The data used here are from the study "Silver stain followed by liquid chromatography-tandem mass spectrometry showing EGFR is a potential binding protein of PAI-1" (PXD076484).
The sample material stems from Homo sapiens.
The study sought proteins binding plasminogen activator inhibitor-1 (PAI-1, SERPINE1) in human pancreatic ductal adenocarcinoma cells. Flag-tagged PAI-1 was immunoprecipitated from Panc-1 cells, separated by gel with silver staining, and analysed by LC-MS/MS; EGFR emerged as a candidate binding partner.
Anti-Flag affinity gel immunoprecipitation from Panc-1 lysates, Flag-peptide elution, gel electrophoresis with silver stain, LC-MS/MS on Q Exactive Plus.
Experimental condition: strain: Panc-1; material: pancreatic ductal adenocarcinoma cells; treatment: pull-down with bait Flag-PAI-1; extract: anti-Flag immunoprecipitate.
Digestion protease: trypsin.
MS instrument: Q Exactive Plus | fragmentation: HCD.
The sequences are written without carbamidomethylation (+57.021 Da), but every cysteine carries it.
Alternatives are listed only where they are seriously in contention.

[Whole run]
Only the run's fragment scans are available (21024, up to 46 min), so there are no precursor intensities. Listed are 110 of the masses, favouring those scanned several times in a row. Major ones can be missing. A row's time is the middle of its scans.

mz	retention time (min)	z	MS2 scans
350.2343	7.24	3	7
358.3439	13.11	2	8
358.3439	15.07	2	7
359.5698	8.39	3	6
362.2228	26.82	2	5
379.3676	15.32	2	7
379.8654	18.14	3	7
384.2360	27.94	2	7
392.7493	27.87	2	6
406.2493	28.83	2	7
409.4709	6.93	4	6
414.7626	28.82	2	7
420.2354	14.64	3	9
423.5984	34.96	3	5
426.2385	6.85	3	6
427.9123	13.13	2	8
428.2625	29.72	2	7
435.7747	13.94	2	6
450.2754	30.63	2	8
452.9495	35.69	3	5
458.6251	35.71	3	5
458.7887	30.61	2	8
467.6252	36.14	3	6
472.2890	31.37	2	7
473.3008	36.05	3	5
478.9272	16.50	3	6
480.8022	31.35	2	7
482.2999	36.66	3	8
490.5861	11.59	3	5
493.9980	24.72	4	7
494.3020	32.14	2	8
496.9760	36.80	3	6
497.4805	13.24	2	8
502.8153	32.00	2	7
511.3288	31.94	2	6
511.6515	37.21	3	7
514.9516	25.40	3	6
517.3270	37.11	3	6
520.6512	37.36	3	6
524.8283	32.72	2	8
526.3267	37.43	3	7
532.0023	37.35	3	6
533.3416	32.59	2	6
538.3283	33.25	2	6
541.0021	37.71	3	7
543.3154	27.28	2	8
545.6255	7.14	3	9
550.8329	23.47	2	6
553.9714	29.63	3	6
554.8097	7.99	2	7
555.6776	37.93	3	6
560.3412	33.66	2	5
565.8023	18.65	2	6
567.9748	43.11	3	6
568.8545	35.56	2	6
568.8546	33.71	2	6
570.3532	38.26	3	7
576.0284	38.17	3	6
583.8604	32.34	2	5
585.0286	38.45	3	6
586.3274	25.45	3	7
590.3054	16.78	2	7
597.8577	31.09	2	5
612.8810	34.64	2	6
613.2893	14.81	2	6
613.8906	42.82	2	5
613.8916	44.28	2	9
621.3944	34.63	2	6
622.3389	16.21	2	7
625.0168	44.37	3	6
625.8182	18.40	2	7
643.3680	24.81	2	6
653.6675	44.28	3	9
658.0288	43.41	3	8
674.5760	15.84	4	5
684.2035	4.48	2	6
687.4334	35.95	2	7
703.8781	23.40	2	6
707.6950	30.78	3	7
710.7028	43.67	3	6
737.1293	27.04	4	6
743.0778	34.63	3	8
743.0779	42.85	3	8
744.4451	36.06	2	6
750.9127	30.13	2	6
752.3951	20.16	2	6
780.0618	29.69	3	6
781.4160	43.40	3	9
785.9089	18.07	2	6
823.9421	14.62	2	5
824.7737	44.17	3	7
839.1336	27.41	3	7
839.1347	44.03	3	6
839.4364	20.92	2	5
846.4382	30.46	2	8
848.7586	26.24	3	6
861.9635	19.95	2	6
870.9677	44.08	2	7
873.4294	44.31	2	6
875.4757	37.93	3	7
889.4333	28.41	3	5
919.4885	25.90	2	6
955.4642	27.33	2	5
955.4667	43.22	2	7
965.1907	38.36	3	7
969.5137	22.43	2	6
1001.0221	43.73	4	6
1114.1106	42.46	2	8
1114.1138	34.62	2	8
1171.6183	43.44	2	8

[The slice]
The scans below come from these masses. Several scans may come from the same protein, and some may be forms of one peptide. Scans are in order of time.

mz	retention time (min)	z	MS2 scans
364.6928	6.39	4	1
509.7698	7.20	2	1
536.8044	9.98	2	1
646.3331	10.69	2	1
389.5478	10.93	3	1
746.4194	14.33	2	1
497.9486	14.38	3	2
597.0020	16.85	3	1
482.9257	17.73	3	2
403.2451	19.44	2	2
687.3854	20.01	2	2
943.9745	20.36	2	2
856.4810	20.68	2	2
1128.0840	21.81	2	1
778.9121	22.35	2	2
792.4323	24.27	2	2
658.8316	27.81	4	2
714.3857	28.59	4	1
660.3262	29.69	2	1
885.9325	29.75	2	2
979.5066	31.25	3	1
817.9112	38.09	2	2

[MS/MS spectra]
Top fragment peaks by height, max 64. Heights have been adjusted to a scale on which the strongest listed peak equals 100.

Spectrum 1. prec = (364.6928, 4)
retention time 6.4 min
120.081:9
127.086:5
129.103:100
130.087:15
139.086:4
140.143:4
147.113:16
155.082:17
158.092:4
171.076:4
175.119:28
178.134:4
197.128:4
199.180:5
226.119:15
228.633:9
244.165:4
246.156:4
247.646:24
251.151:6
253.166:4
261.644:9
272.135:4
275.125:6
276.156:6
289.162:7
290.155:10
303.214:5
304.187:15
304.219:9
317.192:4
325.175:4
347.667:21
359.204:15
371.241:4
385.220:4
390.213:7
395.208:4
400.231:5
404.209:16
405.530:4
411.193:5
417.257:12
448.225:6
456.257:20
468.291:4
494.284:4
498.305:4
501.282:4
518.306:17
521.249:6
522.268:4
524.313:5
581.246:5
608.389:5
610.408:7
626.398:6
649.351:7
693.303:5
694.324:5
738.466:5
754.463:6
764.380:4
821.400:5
Candidates:
1) IIRDHGDMTNRK: 0.99
What each peak is:
* 129.103 = y1-H2O
* 130.087 = y1-NH3
* 147.113 = y1
* 199.180 = a2
* 303.214 = y2
* 325.175 = y5++
* 385.220 = int(IRD)
* 395.208 = b7-H2O++
* 400.231 = y3-NH3
* 404.209 = b7++
* 411.193 = y7++
* 417.257 = y3
* 448.225 = y11+++
* 498.305 = b4
* 501.282 = y4-NH3
* 518.306 = y4
* 649.351 = y5
* 764.380 = y6
* 821.400 = y7

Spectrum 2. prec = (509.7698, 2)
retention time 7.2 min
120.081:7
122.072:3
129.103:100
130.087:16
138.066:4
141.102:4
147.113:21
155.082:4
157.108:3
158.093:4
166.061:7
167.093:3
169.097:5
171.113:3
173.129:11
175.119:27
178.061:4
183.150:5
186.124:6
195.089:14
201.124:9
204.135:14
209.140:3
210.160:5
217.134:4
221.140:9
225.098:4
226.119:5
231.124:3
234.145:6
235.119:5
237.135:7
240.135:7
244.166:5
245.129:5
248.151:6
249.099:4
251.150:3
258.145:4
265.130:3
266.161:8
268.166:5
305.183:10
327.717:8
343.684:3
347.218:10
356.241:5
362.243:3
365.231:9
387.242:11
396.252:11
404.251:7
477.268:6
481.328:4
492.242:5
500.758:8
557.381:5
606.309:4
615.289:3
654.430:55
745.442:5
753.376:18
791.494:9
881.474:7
Candidates:
1) HKFSDVTGK: 0.99
What each peak is:
* 120.081 = immonium F
* 129.103 = y1-H2O
* 130.087 = y1-NH3
* 147.113 = y1
* 186.124 = y2-H2O
* 204.135 = y2
* 240.135 = int(VTG-H2O)
* 248.151 = b2-H2O
* 258.145 = int(VTG)
* 266.161 = b2
* 305.183 = y3
* 404.251 = y4
* 606.309 = y6
* 615.289 = b5
* 753.376 = y7
* 881.474 = y8

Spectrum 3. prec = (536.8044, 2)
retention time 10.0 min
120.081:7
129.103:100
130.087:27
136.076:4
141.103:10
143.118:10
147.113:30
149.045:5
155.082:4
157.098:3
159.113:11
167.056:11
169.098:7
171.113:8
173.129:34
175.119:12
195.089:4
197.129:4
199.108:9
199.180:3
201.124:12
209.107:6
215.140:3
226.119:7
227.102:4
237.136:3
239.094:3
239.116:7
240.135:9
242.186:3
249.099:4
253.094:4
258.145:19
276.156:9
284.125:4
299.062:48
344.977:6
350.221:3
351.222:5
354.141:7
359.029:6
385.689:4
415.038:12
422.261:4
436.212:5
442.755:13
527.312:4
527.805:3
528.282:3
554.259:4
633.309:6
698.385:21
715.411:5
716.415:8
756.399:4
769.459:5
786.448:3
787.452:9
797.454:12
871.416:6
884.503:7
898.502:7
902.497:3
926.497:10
Candidates:
1) AVERLEVEK: 0.99
What each peak is:
* 129.103 = y1-H2O
* 130.087 = y1-NH3
* 143.118 = a2
* 147.113 = y1
* 171.113 = b2
* 258.145 = y2-H2O
* 276.156 = y2
* 527.805 = p-H2O++
* 528.282 = int(ERLE)
* 698.385 = b6
* 769.459 = a7
* 797.454 = b7
* 898.502 = a8
* 902.497 = y7
* 926.497 = b8

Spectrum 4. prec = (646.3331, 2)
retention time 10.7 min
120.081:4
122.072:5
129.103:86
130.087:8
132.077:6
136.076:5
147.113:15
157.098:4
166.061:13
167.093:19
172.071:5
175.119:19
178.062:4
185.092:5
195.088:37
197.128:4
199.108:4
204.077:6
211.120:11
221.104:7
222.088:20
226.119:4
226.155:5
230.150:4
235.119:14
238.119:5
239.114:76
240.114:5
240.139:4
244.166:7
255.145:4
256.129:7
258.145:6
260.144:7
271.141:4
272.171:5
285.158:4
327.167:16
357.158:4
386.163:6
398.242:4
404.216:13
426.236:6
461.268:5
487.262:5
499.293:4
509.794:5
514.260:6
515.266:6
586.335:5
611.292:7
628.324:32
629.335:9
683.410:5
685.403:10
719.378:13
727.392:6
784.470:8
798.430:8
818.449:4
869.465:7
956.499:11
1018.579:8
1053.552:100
Candidates:
1) THPSAAVPVCPR: 0.99
What each peak is:
* 175.119 = y1
* 211.120 = a2
* 221.104 = b2-H2O
* 238.119 = int(PSA-H2O)
* 239.114 = b2
* 255.145 = y2-NH3
* 256.129 = int(PSA)
* 272.171 = y2
* 327.167 = int(PSAA)
* 357.158 = int(PVC)
* 426.236 = int(PSAAV)
* 611.292 = y5-NH3
* 628.324 = y5
* 727.392 = y6
* 798.430 = y7
* 869.465 = y8
* 956.499 = y9
* 1053.552 = y10

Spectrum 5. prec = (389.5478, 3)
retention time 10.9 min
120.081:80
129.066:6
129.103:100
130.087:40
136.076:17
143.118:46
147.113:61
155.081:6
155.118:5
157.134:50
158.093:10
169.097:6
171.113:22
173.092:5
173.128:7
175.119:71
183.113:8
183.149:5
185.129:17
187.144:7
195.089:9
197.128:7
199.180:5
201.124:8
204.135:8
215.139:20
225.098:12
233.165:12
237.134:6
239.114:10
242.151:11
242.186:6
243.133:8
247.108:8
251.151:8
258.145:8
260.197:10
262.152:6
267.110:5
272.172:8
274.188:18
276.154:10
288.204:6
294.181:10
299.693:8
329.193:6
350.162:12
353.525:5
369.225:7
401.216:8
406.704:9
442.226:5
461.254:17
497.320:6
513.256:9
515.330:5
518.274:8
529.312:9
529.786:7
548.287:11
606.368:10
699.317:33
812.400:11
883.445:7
Candidates:
1) IAVALGENHSR: 0.99
What each peak is:
* 157.134 = a2
* 158.093 = y1-NH3
* 175.119 = y1
* 185.129 = b2
* 242.151 = int(AVA)
* 262.152 = y2
* 350.162 = y6++
* 406.704 = y7++
* 442.226 = y8++
* 513.256 = y4
* 518.274 = y10-H2O++
* 699.317 = y6
* 812.400 = y7
* 883.445 = y8

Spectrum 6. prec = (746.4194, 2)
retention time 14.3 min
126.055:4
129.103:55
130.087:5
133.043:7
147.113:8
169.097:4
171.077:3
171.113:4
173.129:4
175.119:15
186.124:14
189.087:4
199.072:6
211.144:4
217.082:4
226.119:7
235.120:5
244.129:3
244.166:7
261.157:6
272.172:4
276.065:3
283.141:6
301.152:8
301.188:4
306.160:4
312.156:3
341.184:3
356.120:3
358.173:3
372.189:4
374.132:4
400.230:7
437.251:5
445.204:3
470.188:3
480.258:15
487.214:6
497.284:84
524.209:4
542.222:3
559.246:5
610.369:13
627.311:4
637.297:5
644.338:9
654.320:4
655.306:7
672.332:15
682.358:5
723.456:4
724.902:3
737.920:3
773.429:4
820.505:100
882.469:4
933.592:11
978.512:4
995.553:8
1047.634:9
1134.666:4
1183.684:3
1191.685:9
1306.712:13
Candidates:
1) GKDGSNLPILPPQR: 0.99
What each peak is:
* 169.097 = b2-NH3
* 175.119 = y1
* 186.124 = b2
* 211.144 = int(LP)
* 226.119 = int(PQ)
* 244.129 = int(KD)
* 283.141 = b3-H2O
* 301.152 = b3
* 358.173 = b4
* 372.189 = int(GSNL)
* 374.132 = int(DGSN)
* 400.230 = y3
* 445.204 = b5
* 480.258 = y4-NH3
* 497.284 = y4
* 542.222 = b6-NH3
* 559.246 = b6
* 610.369 = y5
* 644.338 = a7
* 654.320 = b7-H2O
* 655.306 = b7-NH3
* 672.332 = b7
* 723.456 = y6
* 820.505 = y7
* 882.469 = b9
* 933.592 = y8
* 995.553 = b10
* 1047.634 = y9
* 1134.666 = y10
* 1191.685 = y11
* 1306.712 = y12

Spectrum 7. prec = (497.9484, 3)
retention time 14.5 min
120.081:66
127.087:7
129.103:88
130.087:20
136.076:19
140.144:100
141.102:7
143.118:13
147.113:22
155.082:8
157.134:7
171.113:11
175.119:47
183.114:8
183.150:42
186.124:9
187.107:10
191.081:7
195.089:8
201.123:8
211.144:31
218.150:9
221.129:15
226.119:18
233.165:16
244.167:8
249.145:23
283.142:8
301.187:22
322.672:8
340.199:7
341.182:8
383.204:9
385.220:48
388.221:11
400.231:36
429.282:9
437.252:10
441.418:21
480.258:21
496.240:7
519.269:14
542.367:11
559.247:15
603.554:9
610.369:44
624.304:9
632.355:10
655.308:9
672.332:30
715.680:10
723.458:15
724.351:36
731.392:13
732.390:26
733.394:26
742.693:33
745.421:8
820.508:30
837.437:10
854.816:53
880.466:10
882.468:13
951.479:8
The same neutral mass as scan 6, at another charge and at about the same time. The peaks in common include that scan's b6, b7, b9, y1, y3, y5, y6 and y7.
Candidates:
1) GKDGSNLPILPPQR: 0.99
What each peak is:
* 175.119 = y1
* 186.124 = b2
* 249.145 = y4++
* 283.142 = b3-H2O
* 383.204 = y3-NH3
* 400.231 = y3
* 480.258 = y4-NH3
* 559.247 = b6
* 610.369 = y5
* 655.308 = b7-NH3
* 672.332 = b7
* 723.458 = y6
* 820.508 = y7
* 882.468 = b9

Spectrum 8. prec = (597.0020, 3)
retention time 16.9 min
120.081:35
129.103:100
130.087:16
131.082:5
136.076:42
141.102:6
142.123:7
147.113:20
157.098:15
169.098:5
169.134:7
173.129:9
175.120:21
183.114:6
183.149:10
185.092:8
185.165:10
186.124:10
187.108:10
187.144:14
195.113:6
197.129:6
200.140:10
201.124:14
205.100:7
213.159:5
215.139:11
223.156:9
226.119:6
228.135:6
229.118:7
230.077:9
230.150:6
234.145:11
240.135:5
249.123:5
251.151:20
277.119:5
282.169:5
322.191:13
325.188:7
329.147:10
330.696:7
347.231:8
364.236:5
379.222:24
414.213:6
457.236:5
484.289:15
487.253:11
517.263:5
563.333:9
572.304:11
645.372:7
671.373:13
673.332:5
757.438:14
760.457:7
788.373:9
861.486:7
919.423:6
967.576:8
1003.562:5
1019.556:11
Candidates:
1) LTKNDVVGTTYLHLSK: 0.99
What each peak is:
* 129.103 = y1-H2O
* 130.087 = y1-NH3
* 136.076 = immonium Y
* 147.113 = y1
* 187.144 = a2
* 197.129 = b2-H2O
* 215.139 = b2
* 234.145 = y2
* 329.147 = int(NDV)
* 347.231 = y3
* 364.236 = int(LHL)
* 414.213 = int(YLH)
* 484.289 = y4
* 572.304 = b5
* 671.373 = b6
* 861.486 = y7
* 1019.556 = y9

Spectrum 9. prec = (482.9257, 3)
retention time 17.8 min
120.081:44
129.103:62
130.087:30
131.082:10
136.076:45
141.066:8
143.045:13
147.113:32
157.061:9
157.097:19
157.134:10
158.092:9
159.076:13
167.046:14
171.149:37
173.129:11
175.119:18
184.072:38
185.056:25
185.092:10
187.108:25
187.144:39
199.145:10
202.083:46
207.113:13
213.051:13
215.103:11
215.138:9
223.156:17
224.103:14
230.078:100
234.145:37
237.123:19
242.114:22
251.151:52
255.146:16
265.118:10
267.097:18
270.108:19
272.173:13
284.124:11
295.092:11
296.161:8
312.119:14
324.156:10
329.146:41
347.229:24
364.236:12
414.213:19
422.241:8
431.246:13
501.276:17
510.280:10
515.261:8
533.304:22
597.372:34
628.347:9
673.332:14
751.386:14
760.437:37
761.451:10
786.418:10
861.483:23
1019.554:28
Compared with scan 8, this peptide measures about 342.23 Da lighter. The peaks in common include that scan's y1, y2, y3, y7 and y9. Shifted by that mass: that scan's b5 to 230.078 (b2 here), b6 to 329.146 (b3 here).
Candidates:
1) NDVVGTTYLHLSK: 0.99
What each peak is:
* 129.103 = y1-H2O
* 130.087 = y1-NH3
* 131.082 = int(GT-CO)
* 136.076 = immonium Y
* 141.066 = int(GT-H2O)
* 147.113 = y1
* 157.097 = int(VG)
* 159.076 = int(GT)
* 171.149 = int(VV-CO)
* 187.108 = int(DV-CO)
* 199.145 = int(VV)
* 202.083 = a2
* 213.051 = b2-NH3
* 215.103 = int(DV)
* 223.156 = int(LH-CO)
* 230.078 = b2
* 234.145 = y2
* 237.123 = int(TY-CO)
* 251.151 = int(LH)
* 265.118 = int(TY)
* 312.119 = b3-NH3
* 329.146 = b3
* 347.229 = y3
* 364.236 = int(LHL)
* 414.213 = int(YLH)
* 422.241 = y7-H2O++
* 431.246 = y7++
* 501.276 = y9-H2O++
* 510.280 = y9++
* 515.261 = int(TYLH)
* 597.372 = y5
* 760.437 = y6
* 861.483 = y7
* 1019.554 = y9

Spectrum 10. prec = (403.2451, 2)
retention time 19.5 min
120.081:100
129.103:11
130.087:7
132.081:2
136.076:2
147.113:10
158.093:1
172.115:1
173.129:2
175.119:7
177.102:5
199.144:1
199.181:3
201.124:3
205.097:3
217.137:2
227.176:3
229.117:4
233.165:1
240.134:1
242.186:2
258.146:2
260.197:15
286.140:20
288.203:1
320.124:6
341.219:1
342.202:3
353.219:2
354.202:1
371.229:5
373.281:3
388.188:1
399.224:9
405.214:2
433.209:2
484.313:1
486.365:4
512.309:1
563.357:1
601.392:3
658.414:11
Candidates:
1) FGDLILK: 0.99
What each peak is:
* 120.081 = immonium F
* 129.103 = y1-H2O
* 130.087 = y1-NH3
* 147.113 = y1
* 177.102 = a2
* 199.181 = int(LI-CO)
* 201.124 = int(DL-CO)
* 205.097 = b2
* 227.176 = int(LI)
* 229.117 = int(DL)
* 242.186 = y2-H2O
* 260.197 = y2
* 286.140 = int(GDL)
* 320.124 = b3
* 342.202 = int(DLI)
* 373.281 = y3
* 399.224 = int(GDLI)
* 405.214 = a4
* 433.209 = b4
* 486.365 = y4
* 601.392 = y5
* 658.414 = y6

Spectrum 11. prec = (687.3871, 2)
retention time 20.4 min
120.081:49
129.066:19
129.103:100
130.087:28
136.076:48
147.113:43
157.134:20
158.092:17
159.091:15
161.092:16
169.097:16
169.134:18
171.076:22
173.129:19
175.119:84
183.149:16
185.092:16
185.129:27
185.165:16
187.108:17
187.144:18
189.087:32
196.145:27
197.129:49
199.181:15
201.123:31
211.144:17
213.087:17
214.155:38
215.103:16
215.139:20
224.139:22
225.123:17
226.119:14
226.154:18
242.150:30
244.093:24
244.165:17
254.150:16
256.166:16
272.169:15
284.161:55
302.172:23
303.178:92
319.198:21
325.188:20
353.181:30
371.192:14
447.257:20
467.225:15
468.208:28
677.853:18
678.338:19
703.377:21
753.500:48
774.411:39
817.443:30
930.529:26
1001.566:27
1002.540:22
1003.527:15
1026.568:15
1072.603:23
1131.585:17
Candidates:
1) TSLAALEQIQTAK: 0.99
What each peak is:
* 129.103 = y1-H2O
* 130.087 = y1-NH3
* 147.113 = y1
* 161.092 = a2
* 171.076 = b2-H2O
* 189.087 = b2
* 201.123 = y2-NH3
* 256.166 = int(LAA)
* 284.161 = b3-H2O
* 302.172 = b3
* 319.198 = y3
* 353.181 = int(LEQ-H2O)
* 371.192 = int(LEQ)
* 447.257 = y4
* 817.443 = y7
* 930.529 = y8
* 1001.566 = y9
* 1072.603 = y10

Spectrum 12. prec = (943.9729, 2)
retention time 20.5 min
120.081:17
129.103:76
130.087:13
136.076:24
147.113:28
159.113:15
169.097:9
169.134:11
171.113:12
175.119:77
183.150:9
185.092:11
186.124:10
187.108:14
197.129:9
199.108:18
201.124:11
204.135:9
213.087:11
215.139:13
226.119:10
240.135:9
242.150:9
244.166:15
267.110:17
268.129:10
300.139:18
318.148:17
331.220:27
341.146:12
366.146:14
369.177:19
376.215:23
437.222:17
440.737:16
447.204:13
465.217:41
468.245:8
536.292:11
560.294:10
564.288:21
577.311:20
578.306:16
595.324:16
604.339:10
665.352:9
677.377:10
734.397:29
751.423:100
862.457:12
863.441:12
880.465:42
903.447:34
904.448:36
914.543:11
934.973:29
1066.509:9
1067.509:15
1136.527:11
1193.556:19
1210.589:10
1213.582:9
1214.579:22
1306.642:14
Candidates:
1) VSMFVLGTGDEPPPERR: 0.99
What each peak is:
* 120.081 = immonium F
* 159.113 = a2
* 169.097 = b2-H2O
* 171.113 = int(LG)
* 175.119 = y1
* 187.108 = b2
* 300.139 = b3-H2O
* 318.148 = b3
* 331.220 = y2
* 437.222 = a4
* 447.204 = b4-H2O
* 465.217 = b4
* 536.292 = a5
* 564.288 = b5
* 577.311 = int(PPPER)
* 677.377 = b6
* 734.397 = b7
* 751.423 = y6
* 862.457 = y7-H2O
* 863.441 = y7-NH3
* 880.465 = y7
* 934.973 = p-H2O++
* 1136.527 = b11
* 1193.556 = y11-NH3
* 1210.589 = y11
* 1306.642 = y12-NH3

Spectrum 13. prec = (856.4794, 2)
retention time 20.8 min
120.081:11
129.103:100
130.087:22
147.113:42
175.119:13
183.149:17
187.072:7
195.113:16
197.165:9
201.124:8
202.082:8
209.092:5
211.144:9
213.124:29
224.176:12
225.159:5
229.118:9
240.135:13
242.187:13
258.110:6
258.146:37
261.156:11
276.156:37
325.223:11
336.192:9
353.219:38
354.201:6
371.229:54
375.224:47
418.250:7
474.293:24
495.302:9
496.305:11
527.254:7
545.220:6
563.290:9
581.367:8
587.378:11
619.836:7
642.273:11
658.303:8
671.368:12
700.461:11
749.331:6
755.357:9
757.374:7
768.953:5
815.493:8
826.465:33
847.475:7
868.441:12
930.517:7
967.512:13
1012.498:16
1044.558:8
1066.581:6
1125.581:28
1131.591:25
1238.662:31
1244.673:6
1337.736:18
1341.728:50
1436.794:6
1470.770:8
Candidates:
1) KLEPISNDDLLVVEK: 0.99
What each peak is:
* 129.103 = y1-H2O
* 130.087 = y1-NH3
* 147.113 = y1
* 183.149 = int(PI-CO)
* 201.124 = int(IS)
* 202.082 = int(SN)
* 211.144 = int(PI)
* 224.176 = b2-H2O
* 225.159 = b2-NH3
* 229.118 = int(DL)
* 242.187 = b2
* 258.146 = y2-H2O
* 276.156 = y2
* 353.219 = b3-H2O
* 354.201 = b3-NH3
* 371.229 = b3
* 375.224 = y3
* 474.293 = y4
* 563.290 = b10++
* 581.367 = b5
* 587.378 = y5
* 619.836 = b11++
* 642.273 = int(PISNDD)
* 671.368 = y12++
* 700.461 = y6
* 815.493 = y7
* 847.475 = p-H2O++
* 930.517 = y8
* 1012.498 = b9
* 1044.558 = y9
* 1125.581 = b10
* 1131.591 = y10
* 1238.662 = b11
* 1244.673 = y11
* 1337.736 = b12
* 1341.728 = y12
* 1436.794 = b13
* 1470.770 = y13

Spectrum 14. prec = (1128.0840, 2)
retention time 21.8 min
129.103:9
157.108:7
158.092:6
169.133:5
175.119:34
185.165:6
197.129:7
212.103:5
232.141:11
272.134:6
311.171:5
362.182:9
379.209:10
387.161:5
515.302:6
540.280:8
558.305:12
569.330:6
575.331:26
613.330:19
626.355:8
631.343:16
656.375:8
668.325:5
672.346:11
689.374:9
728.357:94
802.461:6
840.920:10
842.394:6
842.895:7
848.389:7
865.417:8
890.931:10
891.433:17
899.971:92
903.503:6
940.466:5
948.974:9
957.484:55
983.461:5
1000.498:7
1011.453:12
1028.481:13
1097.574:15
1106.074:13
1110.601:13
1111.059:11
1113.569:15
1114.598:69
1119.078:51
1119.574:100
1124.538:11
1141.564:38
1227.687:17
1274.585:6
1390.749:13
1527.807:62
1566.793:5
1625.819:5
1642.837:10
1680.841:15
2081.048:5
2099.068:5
Candidates:
1) VIEDRDHYIPNTLNPVFGR: 0.99
What each peak is:
* 157.108 = y1-H2O
* 158.092 = y1-NH3
* 169.133 = int(PV-CO)
* 175.119 = y1
* 185.165 = a2
* 197.129 = int(PV)
* 212.103 = int(PN)
* 232.141 = y2
* 272.134 = int(DR)
* 311.171 = int(NPV)
* 362.182 = y3-NH3
* 379.209 = y3
* 387.161 = int(DRD)
* 540.280 = int(PNTLN)
* 558.305 = y5-NH3
* 575.331 = y5
* 613.330 = b5
* 668.325 = b11-NH3++
* 672.346 = y6-NH3
* 689.374 = y6
* 728.357 = b6
* 802.461 = y7
* 840.920 = b14++
* 848.389 = b7-NH3
* 865.417 = b7
* 899.971 = y15++
* 903.503 = y8
* 948.974 = y16-NH3++
* 957.484 = y16++
* 1011.453 = b8-NH3
* 1028.481 = b8
* 1097.574 = y10-NH3
* 1113.569 = a9
* 1114.598 = y10
* 1119.078 = p-H2O++
* 1119.574 = p-NH3++
* 1124.538 = b9-NH3
* 1141.564 = b9
* 1227.687 = y11
* 1390.749 = y12
* 1527.807 = y13
* 1566.793 = b13
* 1625.819 = y14-NH3
* 1642.837 = y14
* 1680.841 = b14
* 2081.048 = b18

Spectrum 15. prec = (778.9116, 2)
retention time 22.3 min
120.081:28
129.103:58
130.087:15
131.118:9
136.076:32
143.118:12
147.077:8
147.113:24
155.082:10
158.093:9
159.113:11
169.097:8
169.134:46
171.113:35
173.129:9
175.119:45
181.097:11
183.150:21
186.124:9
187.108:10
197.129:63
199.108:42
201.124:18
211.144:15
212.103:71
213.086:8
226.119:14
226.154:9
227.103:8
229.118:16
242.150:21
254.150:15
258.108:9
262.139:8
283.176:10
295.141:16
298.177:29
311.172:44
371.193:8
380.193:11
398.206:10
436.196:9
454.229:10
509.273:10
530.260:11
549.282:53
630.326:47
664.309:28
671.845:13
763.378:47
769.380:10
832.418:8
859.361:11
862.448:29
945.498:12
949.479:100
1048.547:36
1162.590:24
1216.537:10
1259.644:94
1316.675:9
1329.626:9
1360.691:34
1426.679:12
Candidates: unknown

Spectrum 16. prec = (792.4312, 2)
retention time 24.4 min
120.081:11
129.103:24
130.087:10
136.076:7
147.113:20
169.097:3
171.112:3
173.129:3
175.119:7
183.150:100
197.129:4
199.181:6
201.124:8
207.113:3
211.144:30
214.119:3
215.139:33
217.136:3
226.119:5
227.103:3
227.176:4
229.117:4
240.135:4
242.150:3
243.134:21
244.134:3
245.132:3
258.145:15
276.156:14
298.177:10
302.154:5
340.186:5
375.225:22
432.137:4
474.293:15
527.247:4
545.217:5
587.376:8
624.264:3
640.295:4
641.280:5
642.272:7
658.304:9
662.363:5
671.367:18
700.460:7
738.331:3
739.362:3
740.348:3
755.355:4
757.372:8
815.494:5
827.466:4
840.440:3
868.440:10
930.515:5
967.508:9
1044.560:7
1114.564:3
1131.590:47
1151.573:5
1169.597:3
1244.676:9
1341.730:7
Relative to scan 13, this peptide measures about 128.10 Da lighter. Shared peaks include that scan's y6, y7, y8, y9, y10, y11, y12 and y12++. Shifted by that mass: that scan's b3 to 243.134 (b2 here).
Candidates:
1) LEPISNDDLLVVEK: 0.99
What each peak is:
* 129.103 = y1-H2O
* 130.087 = y1-NH3
* 147.113 = y1
* 173.129 = int(IS-CO)
* 183.150 = int(PI-CO)
* 199.181 = int(LL-CO)
* 201.124 = int(IS)
* 211.144 = int(PI)
* 215.139 = a2
* 227.103 = int(EP)
* 227.176 = int(LL)
* 229.117 = int(DL)
* 243.134 = b2
* 258.145 = y2-H2O
* 276.156 = y2
* 298.177 = int(PIS)
* 340.186 = b3
* 375.225 = y3
* 432.137 = int(SNDD)
* 474.293 = y4
* 527.247 = int(PISND)
* 587.376 = y5
* 642.272 = int(PISNDD)
* 662.363 = y12-H2O++
* 671.367 = y12++
* 700.460 = y6
* 815.494 = y7
* 930.515 = y8
* 1044.560 = y9
* 1114.564 = y10-NH3
* 1131.590 = y10
* 1244.676 = y11
* 1341.730 = y12

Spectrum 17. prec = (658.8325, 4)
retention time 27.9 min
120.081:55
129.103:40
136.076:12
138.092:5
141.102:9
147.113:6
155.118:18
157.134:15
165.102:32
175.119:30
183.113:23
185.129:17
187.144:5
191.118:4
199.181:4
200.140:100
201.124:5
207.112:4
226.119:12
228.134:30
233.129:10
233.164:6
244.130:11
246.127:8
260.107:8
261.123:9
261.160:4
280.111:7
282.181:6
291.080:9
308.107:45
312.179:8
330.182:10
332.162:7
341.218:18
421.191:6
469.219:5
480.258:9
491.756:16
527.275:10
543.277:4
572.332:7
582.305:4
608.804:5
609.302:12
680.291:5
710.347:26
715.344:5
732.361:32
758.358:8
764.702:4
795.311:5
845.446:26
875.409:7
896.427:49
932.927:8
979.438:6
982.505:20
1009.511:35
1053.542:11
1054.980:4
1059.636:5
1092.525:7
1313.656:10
Candidates:
1) NLLALDKDSFSDPYAHICFLHR: 0.99
What each peak is:
* 120.081 = immonium F
* 136.076 = immonium Y
* 157.134 = int(LA-CO)
* 175.119 = y1
* 185.129 = int(LA)
* 200.140 = a2
* 228.134 = b2
* 233.129 = int(PY-CO)
* 233.164 = int(FL-CO)
* 244.130 = int(DK)
* 261.123 = int(PY)
* 261.160 = int(FL)
* 280.111 = int(CF-CO)
* 308.107 = int(CF)
* 312.179 = y2
* 332.162 = int(PYA)
* 341.218 = b3
* 421.191 = int(ICF)
* 469.219 = int(PYAH)
* 491.756 = y7++
* 527.275 = y8++
* 572.332 = y4
* 582.305 = int(PYAHI)
* 608.804 = y9++
* 732.361 = y5
* 758.358 = y12++
* 764.702 = y19+++
* 845.446 = y6
* 875.409 = y14++
* 932.927 = y15++
* 982.505 = y7
* 1053.542 = y8
* 1313.656 = y10

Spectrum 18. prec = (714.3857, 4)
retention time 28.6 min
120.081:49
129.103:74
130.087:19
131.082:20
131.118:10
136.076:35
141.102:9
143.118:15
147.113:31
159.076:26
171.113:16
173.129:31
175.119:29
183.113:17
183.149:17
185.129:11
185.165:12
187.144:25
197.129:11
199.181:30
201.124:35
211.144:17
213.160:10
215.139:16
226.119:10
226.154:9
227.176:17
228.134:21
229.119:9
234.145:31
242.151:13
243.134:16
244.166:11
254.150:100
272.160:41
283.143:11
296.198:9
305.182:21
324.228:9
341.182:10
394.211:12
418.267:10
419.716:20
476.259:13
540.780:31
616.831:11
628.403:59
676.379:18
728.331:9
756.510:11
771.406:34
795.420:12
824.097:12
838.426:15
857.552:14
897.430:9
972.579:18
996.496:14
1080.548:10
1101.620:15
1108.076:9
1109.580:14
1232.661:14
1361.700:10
Candidates:
1) ASLLSAPPCRDIVIEMEDTKPLLASK: 0.99
What each peak is:
* 129.103 = y1-H2O
* 130.087 = y1-NH3
* 131.082 = a2
* 147.113 = y1
* 159.076 = b2
* 183.149 = int(PL-CO)
* 185.129 = int(LA)
* 185.165 = int(IV-CO)
* 199.181 = int(LL-CO)
* 201.124 = y4-NH3++
* 211.144 = int(PL)
* 213.160 = int(IV)
* 215.139 = int(IE-CO)
* 226.154 = int(KP)
* 227.176 = int(LL)
* 229.119 = int(DI)
* 234.145 = y2
* 243.134 = int(IE)
* 244.166 = a3
* 254.150 = b3-H2O
* 272.160 = b3
* 305.182 = y3
* 324.228 = int(PLL)
* 418.267 = y4
* 616.831 = y11++
* 628.403 = y6
* 771.406 = y20+++
* 824.097 = y22+++
* 857.552 = y8
* 972.579 = y9
* 1101.620 = y10
* 1108.076 = y19++
* 1232.661 = y11
* 1361.700 = y12

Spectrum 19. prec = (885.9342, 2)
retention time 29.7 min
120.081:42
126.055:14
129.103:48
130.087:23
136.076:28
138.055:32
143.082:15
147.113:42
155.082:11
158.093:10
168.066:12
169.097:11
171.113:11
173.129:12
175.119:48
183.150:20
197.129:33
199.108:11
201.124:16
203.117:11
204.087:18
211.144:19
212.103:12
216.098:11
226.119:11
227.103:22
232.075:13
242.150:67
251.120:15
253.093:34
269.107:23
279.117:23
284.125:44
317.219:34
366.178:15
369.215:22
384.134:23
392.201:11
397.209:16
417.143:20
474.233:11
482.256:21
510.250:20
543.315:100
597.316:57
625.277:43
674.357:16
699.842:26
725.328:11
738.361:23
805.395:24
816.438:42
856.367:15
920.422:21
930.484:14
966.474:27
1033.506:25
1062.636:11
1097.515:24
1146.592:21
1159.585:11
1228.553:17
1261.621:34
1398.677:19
Candidates:
1) AAVMHDILDMMPEGIK: 0.99
What each peak is:
* 129.103 = y1-H2O
* 130.087 = y1-NH3
* 143.082 = b2
* 147.113 = y1
* 171.113 = int(AV)
* 199.108 = int(PE-CO)
* 227.103 = int(PE)
* 242.150 = b3
* 253.093 = int(HD)
* 269.107 = int(MH)
* 284.125 = int(PEG)
* 317.219 = y3
* 366.178 = int(HDI)
* 384.134 = int(MHD)
* 397.209 = int(PEGI)
* 482.256 = a5
* 510.250 = b5
* 543.315 = y5
* 625.277 = b6
* 674.357 = y6
* 699.842 = y12++
* 738.361 = b7
* 805.395 = y7
* 920.422 = y8
* 966.474 = b9
* 1033.506 = y9
* 1097.515 = b10
* 1146.592 = y10
* 1228.553 = b11
* 1261.621 = y11
* 1398.677 = y12

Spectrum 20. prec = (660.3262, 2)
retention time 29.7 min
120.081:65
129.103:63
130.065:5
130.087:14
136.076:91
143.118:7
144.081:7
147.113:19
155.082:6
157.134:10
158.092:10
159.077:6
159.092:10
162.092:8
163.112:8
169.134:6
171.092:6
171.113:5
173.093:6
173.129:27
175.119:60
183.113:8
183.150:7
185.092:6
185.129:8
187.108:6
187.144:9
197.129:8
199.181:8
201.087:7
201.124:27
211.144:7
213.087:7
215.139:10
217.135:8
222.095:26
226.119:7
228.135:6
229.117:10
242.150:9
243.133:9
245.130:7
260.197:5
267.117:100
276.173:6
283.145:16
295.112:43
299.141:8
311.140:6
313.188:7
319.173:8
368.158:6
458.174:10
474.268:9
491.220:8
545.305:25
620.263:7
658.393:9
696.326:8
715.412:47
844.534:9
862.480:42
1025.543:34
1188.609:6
Candidates:
1) MYYFGIAALDR: 0.99
What each peak is:
* 120.081 = immonium F
* 136.076 = immonium Y
* 143.118 = int(GI-CO)
* 157.134 = int(IA-CO)
* 158.092 = y1-NH3
* 171.113 = int(GI)
* 175.119 = y1
* 185.129 = int(IA)
* 201.124 = int(LD-CO)
* 229.117 = int(LD)
* 242.150 = int(GIA)
* 267.117 = a2
* 283.145 = int(YF-CO)
* 295.112 = b2
* 311.140 = int(YF)
* 313.188 = int(GIAA)
* 458.174 = b3
* 474.268 = y4
* 545.305 = y5
* 658.393 = y6
* 715.412 = y7
* 862.480 = y8
* 1025.543 = y9
* 1188.609 = y10

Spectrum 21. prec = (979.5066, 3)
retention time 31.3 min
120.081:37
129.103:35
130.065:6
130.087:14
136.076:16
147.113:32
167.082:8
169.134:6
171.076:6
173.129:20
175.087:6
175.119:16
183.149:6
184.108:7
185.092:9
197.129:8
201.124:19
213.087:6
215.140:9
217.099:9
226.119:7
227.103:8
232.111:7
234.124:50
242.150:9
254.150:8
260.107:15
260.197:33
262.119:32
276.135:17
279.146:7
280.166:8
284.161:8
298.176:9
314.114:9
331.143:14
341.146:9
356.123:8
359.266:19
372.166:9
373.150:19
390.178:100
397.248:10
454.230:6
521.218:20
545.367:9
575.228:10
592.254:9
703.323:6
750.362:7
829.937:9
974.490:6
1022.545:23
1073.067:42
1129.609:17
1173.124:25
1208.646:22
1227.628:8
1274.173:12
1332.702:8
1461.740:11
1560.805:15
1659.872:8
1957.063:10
Candidates:
1) NFQMASITSPSLVVECGGERVESVVIK: 0.99
What each peak is:
* 120.081 = immonium F
* 129.103 = y1-H2O
* 130.087 = y1-NH3
* 147.113 = y1
* 167.082 = int(SP-H2O)
* 173.129 = int(SI-CO)
* 185.092 = int(SP)
* 197.129 = int(IT-H2O)
* 201.124 = int(SI)
* 215.140 = int(IT)
* 232.111 = int(QM-CO)
* 234.124 = a2
* 260.107 = int(QM)
* 260.197 = y2
* 262.119 = b2
* 276.135 = int(FQ)
* 280.166 = int(PSL-H2O)
* 298.176 = int(PSL)
* 331.143 = int(QMA)
* 359.266 = y3
* 372.166 = b3-H2O
* 373.150 = b3-NH3
* 390.178 = b3
* 397.248 = int(PSLV)
* 521.218 = b4
* 545.367 = y5
* 575.228 = b5-NH3
* 592.254 = b5
* 1022.545 = y19++
* 1073.067 = y20++
* 1129.609 = y21++
* 1173.124 = y22++
* 1208.646 = y23++
* 1274.173 = y24++
* 1332.702 = y12
* 1461.740 = y13
* 1560.805 = y14
* 1659.872 = y15
* 1957.063 = y18

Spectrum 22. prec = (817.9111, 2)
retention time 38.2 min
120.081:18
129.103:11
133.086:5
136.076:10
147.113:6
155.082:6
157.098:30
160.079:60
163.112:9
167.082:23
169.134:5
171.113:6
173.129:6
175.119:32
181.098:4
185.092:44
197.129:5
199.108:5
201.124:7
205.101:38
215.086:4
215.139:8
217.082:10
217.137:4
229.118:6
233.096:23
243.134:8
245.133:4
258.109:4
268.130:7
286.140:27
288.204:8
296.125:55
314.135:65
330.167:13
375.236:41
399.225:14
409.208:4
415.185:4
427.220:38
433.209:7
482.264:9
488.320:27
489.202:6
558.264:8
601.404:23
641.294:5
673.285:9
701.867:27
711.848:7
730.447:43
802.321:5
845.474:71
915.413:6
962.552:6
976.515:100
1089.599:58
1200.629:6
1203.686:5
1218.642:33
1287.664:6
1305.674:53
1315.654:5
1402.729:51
Candidates:
1) MTPSELMDEIISIR: 0.99
What each peak is:
* 157.098 = int(PS-CO)
* 167.082 = int(PS-H2O)
* 171.113 = int(TP-CO)
* 173.129 = int(IS-CO)
* 175.119 = y1
* 181.098 = int(TP-H2O)
* 185.092 = int(PS)
* 199.108 = int(TP)
* 201.124 = int(IS)
* 205.101 = a2
* 215.086 = b2-H2O
* 215.139 = int(EL-CO)
* 217.082 = int(SE)
* 217.137 = int(LM-CO)
* 233.096 = b2
* 243.134 = int(EL)
* 245.133 = int(LM)
* 268.130 = int(TPS-H2O)
* 286.140 = int(TPS)
* 288.204 = y2
* 296.125 = int(PSE-H2O)
* 314.135 = int(PSE)
* 330.167 = int(SEL)
* 375.236 = y3
* 415.185 = int(TPSE)
* 427.220 = int(PSEL)
* 488.320 = y4
* 489.202 = int(ELMD)
* 558.264 = int(PSELM)
* 601.404 = y5
* 641.294 = b6-H2O
* 673.285 = int(PSELMD)
* 701.867 = y12++
* 730.447 = y6
* 845.474 = y7
* 976.515 = y8
* 1089.599 = y9
* 1200.629 = y10-H2O
* 1218.642 = y10
* 1287.664 = y11-H2O
* 1305.674 = y11
* 1402.729 = y12

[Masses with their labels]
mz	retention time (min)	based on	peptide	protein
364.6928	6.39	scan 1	IIRDHGDMTNRK	PRPF8
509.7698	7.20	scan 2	HKFSDVTGK	MYOF
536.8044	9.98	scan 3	AVERLEVEK	HDLBP
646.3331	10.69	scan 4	THPSAAVPVCPR	MAP7D1
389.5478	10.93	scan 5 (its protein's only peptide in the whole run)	IAVALGENHSR	IPO13 (rests on one peptide)
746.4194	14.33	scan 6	GKDGSNLPILPPQR	MYOF
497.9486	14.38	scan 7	GKDGSNLPILPPQR	MYOF
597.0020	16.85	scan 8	LTKNDVVGTTYLHLSK	MYOF
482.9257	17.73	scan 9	NDVVGTTYLHLSK	MYOF
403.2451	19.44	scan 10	FGDLILK	PRPF8 (or a close relative)
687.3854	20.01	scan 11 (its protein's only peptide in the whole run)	TSLAALEQIQTAK	GRIPAP1 (rests on one peptide)
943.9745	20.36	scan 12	VSMFVLGTGDEPPPERR	MYOF
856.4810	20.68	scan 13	KLEPISNDDLLVVEK	MYOF
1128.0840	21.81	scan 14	VIEDRDHYIPNTLNPVFGR	MYOF
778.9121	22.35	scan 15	unknown	-
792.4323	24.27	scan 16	LEPISNDDLLVVEK	MYOF
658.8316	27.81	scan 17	NLLALDKDSFSDPYAHICFLHR	MYOF
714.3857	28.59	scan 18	ASLLSAPPCRDIVIEMEDTKPLLASK	MYOF
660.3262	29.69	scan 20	MYYFGIAALDR	CNOT1
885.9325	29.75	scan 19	AAVMHDILDMMPEGIK	PRPF8
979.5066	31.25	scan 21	NFQMASITSPSLVVECGGERVESVVIK	MYOF
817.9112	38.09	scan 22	MTPSELMDEIISIR	MYOF

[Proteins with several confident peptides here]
- Scans 1, 10 and 19: 3 peptides of Pre-mRNA-processing-splicing factor 8 (PRPF8, Q6P2Q9). These scans cover residues 69-80, 687-702 and 1902-1908 of its 2335 residues. 1 of the peptides could also come from a close relative.
- Scans 2, 6, 7, 8, 9, 12, 13, 14, 16, 17, 18, 21 and 22: 12 peptides of Myoferlin (MYOF, Q9NZM1). These scans cover residues 251-264, 318-334, 448-463, 553-567, 883-891, 1150-1171, 1273-1286, 1318-1344, 1417-1442 and 1586-1604 of its 2061 residues.